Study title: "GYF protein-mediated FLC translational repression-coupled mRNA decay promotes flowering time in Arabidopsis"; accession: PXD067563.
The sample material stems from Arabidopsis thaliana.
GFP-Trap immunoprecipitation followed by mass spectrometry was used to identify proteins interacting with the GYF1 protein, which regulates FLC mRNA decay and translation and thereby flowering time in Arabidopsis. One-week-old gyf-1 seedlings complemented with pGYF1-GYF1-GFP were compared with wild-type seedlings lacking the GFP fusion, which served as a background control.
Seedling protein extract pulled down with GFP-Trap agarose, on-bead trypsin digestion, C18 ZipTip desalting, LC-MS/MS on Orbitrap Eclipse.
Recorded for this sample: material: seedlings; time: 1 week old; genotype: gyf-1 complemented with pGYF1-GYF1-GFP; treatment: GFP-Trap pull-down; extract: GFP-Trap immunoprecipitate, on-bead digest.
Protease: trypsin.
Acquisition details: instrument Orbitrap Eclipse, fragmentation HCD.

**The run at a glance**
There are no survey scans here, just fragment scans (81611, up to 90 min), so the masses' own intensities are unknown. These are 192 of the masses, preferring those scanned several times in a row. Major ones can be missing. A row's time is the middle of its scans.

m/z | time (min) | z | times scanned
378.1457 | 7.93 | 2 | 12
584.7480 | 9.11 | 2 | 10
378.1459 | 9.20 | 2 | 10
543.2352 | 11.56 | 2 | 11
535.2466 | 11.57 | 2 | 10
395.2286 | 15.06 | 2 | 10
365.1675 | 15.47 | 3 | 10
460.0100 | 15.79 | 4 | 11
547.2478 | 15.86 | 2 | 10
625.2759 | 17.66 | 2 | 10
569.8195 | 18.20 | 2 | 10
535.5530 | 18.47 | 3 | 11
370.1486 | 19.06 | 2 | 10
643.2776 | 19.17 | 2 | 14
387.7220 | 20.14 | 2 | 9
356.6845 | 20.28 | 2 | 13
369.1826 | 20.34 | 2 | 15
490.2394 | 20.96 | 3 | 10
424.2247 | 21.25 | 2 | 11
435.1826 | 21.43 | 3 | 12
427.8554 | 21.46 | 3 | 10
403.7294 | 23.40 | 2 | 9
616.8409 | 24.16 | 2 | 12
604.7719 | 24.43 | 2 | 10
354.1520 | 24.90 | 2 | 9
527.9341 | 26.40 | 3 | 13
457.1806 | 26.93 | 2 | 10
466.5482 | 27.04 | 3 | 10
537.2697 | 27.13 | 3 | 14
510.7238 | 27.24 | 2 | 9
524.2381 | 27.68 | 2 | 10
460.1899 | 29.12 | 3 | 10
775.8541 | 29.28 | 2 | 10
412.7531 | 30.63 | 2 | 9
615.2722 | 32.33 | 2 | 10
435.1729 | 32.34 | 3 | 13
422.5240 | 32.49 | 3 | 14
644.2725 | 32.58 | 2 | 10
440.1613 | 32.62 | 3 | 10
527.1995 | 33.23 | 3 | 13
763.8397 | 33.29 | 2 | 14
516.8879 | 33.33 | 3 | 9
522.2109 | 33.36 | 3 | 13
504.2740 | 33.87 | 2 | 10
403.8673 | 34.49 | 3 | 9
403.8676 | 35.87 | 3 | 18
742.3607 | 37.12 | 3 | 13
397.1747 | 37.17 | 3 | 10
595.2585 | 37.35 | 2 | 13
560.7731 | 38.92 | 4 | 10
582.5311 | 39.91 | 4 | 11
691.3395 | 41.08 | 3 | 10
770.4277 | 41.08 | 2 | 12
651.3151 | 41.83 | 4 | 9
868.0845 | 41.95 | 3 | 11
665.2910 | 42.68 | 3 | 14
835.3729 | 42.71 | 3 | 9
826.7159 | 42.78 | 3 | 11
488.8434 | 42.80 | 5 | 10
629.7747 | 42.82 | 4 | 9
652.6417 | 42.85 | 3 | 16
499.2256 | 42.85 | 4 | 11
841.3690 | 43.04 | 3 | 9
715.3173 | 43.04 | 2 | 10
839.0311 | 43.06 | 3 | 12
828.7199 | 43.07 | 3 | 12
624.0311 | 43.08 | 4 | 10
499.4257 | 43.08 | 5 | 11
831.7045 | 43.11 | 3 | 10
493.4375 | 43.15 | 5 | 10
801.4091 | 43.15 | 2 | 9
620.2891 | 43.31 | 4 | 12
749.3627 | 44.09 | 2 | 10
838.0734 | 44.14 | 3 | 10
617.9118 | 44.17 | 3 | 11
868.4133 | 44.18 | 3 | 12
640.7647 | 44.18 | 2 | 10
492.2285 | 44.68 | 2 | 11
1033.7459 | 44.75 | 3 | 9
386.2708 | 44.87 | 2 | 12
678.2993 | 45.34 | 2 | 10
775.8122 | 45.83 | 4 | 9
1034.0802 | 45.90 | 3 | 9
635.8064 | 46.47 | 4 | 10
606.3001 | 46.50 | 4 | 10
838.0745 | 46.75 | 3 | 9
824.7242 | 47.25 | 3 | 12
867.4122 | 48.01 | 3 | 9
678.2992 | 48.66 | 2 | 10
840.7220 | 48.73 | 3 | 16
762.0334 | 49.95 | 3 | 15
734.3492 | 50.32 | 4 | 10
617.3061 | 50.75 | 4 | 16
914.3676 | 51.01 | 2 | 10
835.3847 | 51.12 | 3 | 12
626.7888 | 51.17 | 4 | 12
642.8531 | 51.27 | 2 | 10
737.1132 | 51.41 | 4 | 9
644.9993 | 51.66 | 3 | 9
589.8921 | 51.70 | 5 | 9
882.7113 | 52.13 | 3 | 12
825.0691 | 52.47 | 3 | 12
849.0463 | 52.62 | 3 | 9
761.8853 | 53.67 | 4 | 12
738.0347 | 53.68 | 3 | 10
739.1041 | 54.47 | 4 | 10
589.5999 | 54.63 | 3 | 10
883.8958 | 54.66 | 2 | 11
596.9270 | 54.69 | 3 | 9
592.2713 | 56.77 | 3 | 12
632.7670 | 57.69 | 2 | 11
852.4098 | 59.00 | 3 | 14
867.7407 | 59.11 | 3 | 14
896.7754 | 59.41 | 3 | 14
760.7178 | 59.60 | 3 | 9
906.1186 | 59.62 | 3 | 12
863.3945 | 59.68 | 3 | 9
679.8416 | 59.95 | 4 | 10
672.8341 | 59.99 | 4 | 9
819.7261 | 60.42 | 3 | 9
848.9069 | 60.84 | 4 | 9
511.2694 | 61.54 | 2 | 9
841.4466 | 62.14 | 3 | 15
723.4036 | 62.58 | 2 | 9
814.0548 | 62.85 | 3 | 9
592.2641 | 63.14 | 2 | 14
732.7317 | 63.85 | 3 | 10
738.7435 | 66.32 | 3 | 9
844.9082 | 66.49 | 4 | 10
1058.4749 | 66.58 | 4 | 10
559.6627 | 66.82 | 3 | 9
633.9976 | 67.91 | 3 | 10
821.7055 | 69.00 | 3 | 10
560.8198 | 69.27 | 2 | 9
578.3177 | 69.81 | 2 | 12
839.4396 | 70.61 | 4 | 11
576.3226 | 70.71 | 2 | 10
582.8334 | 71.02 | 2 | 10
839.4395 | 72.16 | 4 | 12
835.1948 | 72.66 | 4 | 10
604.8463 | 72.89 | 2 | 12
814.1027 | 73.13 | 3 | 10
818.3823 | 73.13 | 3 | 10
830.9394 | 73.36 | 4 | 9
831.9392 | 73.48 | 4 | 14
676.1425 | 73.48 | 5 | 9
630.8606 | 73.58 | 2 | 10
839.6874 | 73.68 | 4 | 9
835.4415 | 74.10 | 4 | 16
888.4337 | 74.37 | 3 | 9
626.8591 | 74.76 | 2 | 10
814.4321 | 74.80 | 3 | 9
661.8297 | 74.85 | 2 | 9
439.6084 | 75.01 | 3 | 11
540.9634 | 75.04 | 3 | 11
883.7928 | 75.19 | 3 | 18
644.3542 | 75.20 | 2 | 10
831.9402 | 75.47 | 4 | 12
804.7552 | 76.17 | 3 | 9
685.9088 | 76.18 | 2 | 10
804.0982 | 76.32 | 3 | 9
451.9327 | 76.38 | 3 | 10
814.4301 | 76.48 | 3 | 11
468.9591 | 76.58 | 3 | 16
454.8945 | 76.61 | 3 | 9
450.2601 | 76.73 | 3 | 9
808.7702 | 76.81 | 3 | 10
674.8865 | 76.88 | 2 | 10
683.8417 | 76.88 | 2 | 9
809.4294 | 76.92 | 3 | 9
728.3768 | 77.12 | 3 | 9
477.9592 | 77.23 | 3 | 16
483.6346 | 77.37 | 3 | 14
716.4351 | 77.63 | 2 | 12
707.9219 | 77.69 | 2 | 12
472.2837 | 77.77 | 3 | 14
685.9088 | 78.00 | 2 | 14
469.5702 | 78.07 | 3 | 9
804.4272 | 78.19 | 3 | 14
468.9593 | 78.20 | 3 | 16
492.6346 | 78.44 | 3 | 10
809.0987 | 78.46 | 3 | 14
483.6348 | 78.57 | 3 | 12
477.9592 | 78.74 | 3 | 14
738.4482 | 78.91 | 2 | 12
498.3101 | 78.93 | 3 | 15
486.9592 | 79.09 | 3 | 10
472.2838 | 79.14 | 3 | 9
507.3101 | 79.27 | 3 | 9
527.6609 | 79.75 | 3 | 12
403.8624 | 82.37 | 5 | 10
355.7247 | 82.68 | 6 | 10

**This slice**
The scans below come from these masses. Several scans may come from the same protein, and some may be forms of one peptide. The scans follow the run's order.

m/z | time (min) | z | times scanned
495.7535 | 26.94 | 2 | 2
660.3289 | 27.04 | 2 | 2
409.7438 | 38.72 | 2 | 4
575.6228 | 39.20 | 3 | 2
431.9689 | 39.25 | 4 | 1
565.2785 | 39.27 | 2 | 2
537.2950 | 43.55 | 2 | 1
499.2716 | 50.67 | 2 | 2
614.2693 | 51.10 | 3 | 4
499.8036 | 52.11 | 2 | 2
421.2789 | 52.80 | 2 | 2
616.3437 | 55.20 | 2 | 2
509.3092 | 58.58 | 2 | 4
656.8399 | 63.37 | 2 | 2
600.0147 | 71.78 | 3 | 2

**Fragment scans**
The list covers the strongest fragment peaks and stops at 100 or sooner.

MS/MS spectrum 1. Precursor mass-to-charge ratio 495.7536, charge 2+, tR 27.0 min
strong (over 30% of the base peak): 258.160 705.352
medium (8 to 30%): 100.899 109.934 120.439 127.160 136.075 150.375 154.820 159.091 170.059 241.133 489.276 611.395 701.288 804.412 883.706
Rank 1: WVSESGGLR
Confidence: 90%
Interpreted peaks: {"159.091": "immonium W", "258.160": "a2", "489.276": "y5", "705.352": "y7", "804.412": "y8"}

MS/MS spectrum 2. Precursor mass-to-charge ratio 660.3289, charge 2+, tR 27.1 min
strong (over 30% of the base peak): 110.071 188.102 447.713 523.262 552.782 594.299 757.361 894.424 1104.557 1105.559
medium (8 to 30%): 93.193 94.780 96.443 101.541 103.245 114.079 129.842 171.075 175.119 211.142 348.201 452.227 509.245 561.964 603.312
Rank 1: NTPLHYAAGYGR
Confidence: 99%
Interpreted peaks: {"110.071": "immonium H", "175.119": "y1", "188.102": "a2", "211.142": "internal PL", "348.201": "internal PLH", "447.713": "y8(2+)", "452.227": "y4", "523.262": "y5", "552.782": "y10(2+)", "594.299": "y6", "603.312": "y11(2+)", "757.361": "y7", "894.424": "y8", "1104.557": "y10", "1105.559": "y10 M+1"}

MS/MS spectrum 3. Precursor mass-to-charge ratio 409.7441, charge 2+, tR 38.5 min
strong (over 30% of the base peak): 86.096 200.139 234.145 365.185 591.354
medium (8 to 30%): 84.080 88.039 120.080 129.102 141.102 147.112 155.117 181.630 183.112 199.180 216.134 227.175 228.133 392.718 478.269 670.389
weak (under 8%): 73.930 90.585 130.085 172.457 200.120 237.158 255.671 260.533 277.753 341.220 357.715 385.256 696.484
Rank 1: NILLMSK
Confidence: 99%
Interpreted peaks: {"84.080": "immonium K-NH3", "86.096": "immonium L/I", "129.102": "y1-H2O", "130.085": "y1-NH3", "147.112": "y1", "199.180": "internal IL-CO", "200.139": "a2", "216.134": "y2-H2O", "227.175": "internal IL", "228.133": "b2", "234.145": "y2", "341.220": "b3", "365.185": "y3", "478.269": "y4", "591.354": "y5"}

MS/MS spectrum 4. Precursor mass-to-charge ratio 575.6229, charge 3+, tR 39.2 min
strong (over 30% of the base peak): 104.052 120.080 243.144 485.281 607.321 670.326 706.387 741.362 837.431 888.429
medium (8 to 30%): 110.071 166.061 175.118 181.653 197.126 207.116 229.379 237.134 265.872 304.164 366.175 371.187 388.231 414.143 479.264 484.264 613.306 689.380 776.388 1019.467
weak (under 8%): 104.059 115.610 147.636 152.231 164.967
Rank 1: VHELQVMFAGEATHR
Confidence: 99%
Interpreted peaks: {"104.052": "immonium M", "110.071": "immonium H", "120.080": "immonium F", "175.118": "y1", "207.116": "y3(2+)", "237.134": "b2", "304.164": "b5(2+)", "366.175": "b3", "371.187": "y7(2+)", "479.264": "b4", "484.264": "y4", "607.321": "b5", "613.306": "y5", "670.326": "y6", "706.387": "b6", "741.362": "y7", "837.431": "b7", "888.429": "y8", "1019.467": "y9"}

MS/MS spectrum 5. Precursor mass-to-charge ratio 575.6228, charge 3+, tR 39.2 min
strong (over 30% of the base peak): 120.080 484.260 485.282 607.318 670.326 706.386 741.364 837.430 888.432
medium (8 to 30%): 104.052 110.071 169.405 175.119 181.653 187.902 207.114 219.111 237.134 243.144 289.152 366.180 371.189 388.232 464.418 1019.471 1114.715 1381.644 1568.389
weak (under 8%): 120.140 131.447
The same precursor as scan 4 and at about the same time. Recurring here: that scan's y1, y3(2+), y4, y6, y7, y7(2+), y8 and y9.
Rank 1: VHELQVMFAGEATHR
Confidence: 99%
Interpreted peaks: {"104.052": "immonium M", "110.071": "immonium H", "120.080": "immonium F", "175.119": "y1", "207.114": "y3(2+)", "219.111": "internal FA", "237.134": "b2", "366.180": "b3", "371.189": "y7(2+)", "484.260": "y4", "607.318": "b5", "670.326": "y6", "706.386": "b6", "741.364": "y7", "837.430": "b7", "888.432": "y8", "1019.471": "y9"}

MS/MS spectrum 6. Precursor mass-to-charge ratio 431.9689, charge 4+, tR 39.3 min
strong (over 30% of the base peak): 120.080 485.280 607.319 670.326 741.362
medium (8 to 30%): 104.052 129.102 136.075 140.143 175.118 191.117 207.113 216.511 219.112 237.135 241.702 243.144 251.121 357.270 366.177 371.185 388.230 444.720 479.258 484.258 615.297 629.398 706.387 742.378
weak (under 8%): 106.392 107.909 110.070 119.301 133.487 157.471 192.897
Same neutral mass as scan 5, at another charge and at about the same time. Shared peaks include scan 5's b5, b6, y1, y3(2+), y4, y6, y7 and y7(2+).
Rank 1: VHELQVMFAGEATHR
Confidence: 99%
Interpreted peaks: {"104.052": "immonium M", "110.070": "immonium H", "120.080": "immonium F", "175.118": "y1", "191.117": "internal FA-CO", "207.113": "y3(2+)", "219.112": "internal FA", "237.135": "b2", "366.177": "b3", "371.185": "y7(2+)", "444.720": "y8(2+)", "479.258": "b4", "484.258": "y4", "607.319": "b5", "670.326": "y6", "706.387": "b6", "741.362": "y7"}

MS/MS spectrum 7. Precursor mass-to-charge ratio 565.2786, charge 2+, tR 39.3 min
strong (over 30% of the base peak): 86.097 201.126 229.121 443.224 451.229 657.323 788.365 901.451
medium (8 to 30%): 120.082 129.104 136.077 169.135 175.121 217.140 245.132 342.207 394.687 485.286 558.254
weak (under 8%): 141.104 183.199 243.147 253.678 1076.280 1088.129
Rank 1: DIIMVDHMR
Confidence: 99%
Interpreted peaks: {"86.097": "immonium L/I", "175.121": "y1", "201.126": "a2", "229.121": "b2", "342.207": "b3", "394.687": "y6(2+)", "443.224": "y3", "451.229": "y7(2+)", "558.254": "y4", "657.323": "y5", "788.365": "y6", "901.451": "y7"}

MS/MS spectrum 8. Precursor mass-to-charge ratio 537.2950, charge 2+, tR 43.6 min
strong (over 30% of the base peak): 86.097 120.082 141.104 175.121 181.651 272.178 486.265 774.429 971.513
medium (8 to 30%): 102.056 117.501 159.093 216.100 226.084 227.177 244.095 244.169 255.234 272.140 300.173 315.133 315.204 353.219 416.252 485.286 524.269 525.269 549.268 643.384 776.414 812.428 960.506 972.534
Rank 1: IWMQVTAPK
Confidence: 99%
Interpreted peaks: {"86.097": "immonium L/I", "159.093": "immonium W", "244.169": "y2", "272.178": "a2", "300.173": "b2", "315.204": "y3", "416.252": "y4", "643.384": "y6", "774.429": "y7", "812.428": "b7-H2O", "960.506": "y8"}

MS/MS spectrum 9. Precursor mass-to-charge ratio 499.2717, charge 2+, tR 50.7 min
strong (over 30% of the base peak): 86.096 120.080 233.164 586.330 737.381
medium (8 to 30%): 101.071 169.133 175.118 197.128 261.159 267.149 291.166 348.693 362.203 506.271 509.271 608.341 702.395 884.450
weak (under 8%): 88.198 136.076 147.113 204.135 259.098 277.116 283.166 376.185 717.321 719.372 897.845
Rank 1: LFEVFASGK
Confidence: 99%
Interpreted peaks: {"86.096": "immonium L/I", "120.080": "immonium F", "147.113": "y1", "204.135": "y2", "233.164": "a2", "261.159": "b2", "277.116": "internal FE", "291.166": "y3", "362.203": "y4", "376.185": "internal FEV", "509.271": "y5", "608.341": "y6", "719.372": "y7-H2O", "737.381": "y7", "884.450": "y8"}

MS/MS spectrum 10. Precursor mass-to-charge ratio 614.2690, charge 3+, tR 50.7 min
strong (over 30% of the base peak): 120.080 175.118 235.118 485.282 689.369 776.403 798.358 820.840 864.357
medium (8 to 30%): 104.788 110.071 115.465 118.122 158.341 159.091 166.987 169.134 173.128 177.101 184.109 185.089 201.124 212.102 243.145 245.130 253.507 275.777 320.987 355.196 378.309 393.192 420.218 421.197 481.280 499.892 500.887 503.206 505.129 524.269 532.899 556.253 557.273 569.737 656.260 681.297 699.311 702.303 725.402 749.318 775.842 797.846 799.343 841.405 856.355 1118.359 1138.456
Rank 1: unknown

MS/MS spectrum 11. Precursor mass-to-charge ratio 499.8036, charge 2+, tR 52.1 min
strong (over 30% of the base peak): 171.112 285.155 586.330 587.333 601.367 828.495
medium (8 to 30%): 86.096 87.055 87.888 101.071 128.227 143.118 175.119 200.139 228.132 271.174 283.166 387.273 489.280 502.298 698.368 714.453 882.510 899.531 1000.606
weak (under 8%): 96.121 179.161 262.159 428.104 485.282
Rank 1: VANIVDVLR
Confidence: 99%
Interpreted peaks: {"86.096": "immonium L/I", "87.055": "immonium N", "143.118": "a2", "171.112": "b2", "175.119": "y1", "271.174": "y2-NH3", "285.155": "b3", "387.273": "y3", "502.298": "y4", "601.367": "y5", "714.453": "y6", "828.495": "y7", "882.510": "y8-NH3", "899.531": "y8"}

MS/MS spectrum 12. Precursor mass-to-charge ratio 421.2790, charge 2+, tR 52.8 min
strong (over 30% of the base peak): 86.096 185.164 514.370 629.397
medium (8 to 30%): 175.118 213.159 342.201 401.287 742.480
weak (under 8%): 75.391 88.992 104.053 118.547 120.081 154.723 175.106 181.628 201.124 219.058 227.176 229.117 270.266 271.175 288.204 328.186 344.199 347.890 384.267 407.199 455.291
Rank 1: VLDIILR
Confidence: 99%
Interpreted peaks: {"86.096": "immonium L/I", "175.118": "y1", "185.164": "a2", "201.124": "internal LD-CO", "213.159": "b2", "227.176": "internal II", "229.117": "internal LD", "271.175": "y2-NH3", "288.204": "y2", "328.186": "b3", "342.201": "internal LDI", "401.287": "y3", "514.370": "y4", "629.397": "y5", "742.480": "y6"}

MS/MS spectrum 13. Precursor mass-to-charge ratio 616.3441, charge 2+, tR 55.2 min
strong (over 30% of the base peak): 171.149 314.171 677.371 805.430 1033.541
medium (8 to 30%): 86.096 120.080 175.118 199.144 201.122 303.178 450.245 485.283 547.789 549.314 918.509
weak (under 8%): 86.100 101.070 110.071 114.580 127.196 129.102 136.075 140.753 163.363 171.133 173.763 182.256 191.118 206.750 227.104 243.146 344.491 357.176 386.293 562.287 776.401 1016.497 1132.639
Rank 1: VVDLQQVFQR
Confidence: 99%
Interpreted peaks: {"86.096": "immonium L/I", "101.070": "immonium Q", "120.080": "immonium F", "171.149": "a2", "175.118": "y1", "199.144": "b2", "303.178": "y2", "314.171": "b3", "357.176": "internal DLQ", "450.245": "y3", "549.314": "y4", "677.371": "y5", "805.430": "y6", "918.509": "y7", "1033.541": "y8"}

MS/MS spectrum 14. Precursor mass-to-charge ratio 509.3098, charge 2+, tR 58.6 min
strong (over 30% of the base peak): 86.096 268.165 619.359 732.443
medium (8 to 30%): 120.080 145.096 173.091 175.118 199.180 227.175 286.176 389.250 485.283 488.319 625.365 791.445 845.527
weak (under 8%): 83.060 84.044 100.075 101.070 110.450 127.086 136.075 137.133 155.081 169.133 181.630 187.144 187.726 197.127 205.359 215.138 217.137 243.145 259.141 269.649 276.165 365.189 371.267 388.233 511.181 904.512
Rank 1: ATLIMVLTR
Confidence: 99%
Interpreted peaks: {"86.096": "immonium L/I", "145.096": "a2", "155.081": "b2-H2O", "173.091": "b2", "175.118": "y1", "187.144": "internal TL-CO", "197.127": "internal TL-H2O", "199.180": "internal LI-CO", "215.138": "internal TL", "227.175": "internal LI", "259.141": "y2-NH3", "268.165": "b3-H2O", "276.165": "y2", "286.176": "b3", "389.250": "y3", "488.319": "y4", "619.359": "y5", "732.443": "y6", "845.527": "y7"}

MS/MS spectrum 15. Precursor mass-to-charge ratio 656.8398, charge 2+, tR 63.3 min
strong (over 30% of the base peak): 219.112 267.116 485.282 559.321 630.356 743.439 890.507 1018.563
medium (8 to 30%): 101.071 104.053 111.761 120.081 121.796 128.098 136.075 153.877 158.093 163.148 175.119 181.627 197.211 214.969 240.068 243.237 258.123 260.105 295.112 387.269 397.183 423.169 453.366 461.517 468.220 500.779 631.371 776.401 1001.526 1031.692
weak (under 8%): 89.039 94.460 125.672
Rank 1: YMQFLAGDLVR
Confidence: 99%
Interpreted peaks: {"101.071": "immonium Q", "104.053": "immonium M", "120.081": "immonium F", "136.075": "immonium Y", "158.093": "y1-NH3", "175.119": "y1", "260.105": "internal MQ", "267.116": "a2", "295.112": "b2", "387.269": "y3", "423.169": "b3", "500.779": "y9-H2O(2+)", "559.321": "y5", "630.356": "y6", "743.439": "y7", "890.507": "y8", "1018.563": "y9"}

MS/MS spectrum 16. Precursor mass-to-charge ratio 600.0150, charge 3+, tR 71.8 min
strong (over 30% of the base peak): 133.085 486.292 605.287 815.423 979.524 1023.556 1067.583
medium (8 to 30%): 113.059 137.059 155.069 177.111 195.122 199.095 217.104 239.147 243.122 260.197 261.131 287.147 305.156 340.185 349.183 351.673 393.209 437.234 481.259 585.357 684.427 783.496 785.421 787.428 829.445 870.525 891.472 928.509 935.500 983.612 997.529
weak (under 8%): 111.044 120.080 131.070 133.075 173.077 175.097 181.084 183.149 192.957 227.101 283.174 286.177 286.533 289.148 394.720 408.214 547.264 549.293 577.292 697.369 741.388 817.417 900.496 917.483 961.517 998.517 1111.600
Rank 1: YRPGMPILSVVVPEIK
Confidence: 99%
Interpreted peaks: {"195.122": "y3(2+)", "260.197": "y2", "286.177": "internal SVV", "340.185": "internal PEI", "351.673": "b6(2+)", "408.214": "b7(2+)", "486.292": "y4", "549.293": "b10-NH3(2+)", "577.292": "a5", "585.357": "y5", "605.287": "b5", "684.427": "y6", "783.496": "y7", "787.428": "a7", "815.423": "b7", "870.525": "y8", "928.509": "b8", "983.612": "y9", "997.529": "b9-H2O", "998.517": "b9-NH3"}

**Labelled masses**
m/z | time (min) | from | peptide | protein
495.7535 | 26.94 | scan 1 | WVSESGGLR | Uncharacterized protein (A0A654FX26)
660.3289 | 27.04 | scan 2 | NTPLHYAAGYGR | AKR2A (or a close relative)
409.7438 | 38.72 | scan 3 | NILLMSK | Pyruvate kinase (A0A178UH02)
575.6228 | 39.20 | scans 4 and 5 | VHELQVMFAGEATHR | PAO5
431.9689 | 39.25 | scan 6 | VHELQVMFAGEATHR | PAO5
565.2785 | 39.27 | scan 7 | DIIMVDHMR | SAHH1 (or a close relative)
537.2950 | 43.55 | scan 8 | IWMQVTAPK | ALDH7B4
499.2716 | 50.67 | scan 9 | LFEVFASGK | GLDP2
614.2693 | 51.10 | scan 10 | unlabelled | -
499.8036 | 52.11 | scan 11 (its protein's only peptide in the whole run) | VANIVDVLR | CLC-A (rests on one peptide)
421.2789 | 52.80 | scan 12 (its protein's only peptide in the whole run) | VLDIILR | AGO9 (or a close relative) (rests on one peptide)
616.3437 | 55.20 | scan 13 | VVDLQQVFQR | Uncharacterized protein (A0A654FX26)
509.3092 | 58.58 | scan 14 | ATLIMVLTR | Pyruvate kinase (A0A178UH02)
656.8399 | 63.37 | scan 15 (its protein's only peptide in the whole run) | YMQFLAGDLVR | (S)-ureidoglycine aminohydrolase cupin domain-containing protein (Q8LCZ1) (rests on one peptide)
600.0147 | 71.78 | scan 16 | YRPGMPILSVVVPEIK | Pyruvate kinase (A0A178UH02)

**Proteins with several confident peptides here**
- Scans 1 and 13: 2 peptides of Uncharacterized protein (AN1_LOCUS20813, A0A654FX26). These scans cover residues 168-177 and 428-436 of its 508 residues.
- Scans 3, 14 and 16: 3 peptides of Pyruvate kinase (AXX17_At5g55530, A0A178UH02). These scans cover residues 222-228, 383-391 and 402-417 of its 498 residues.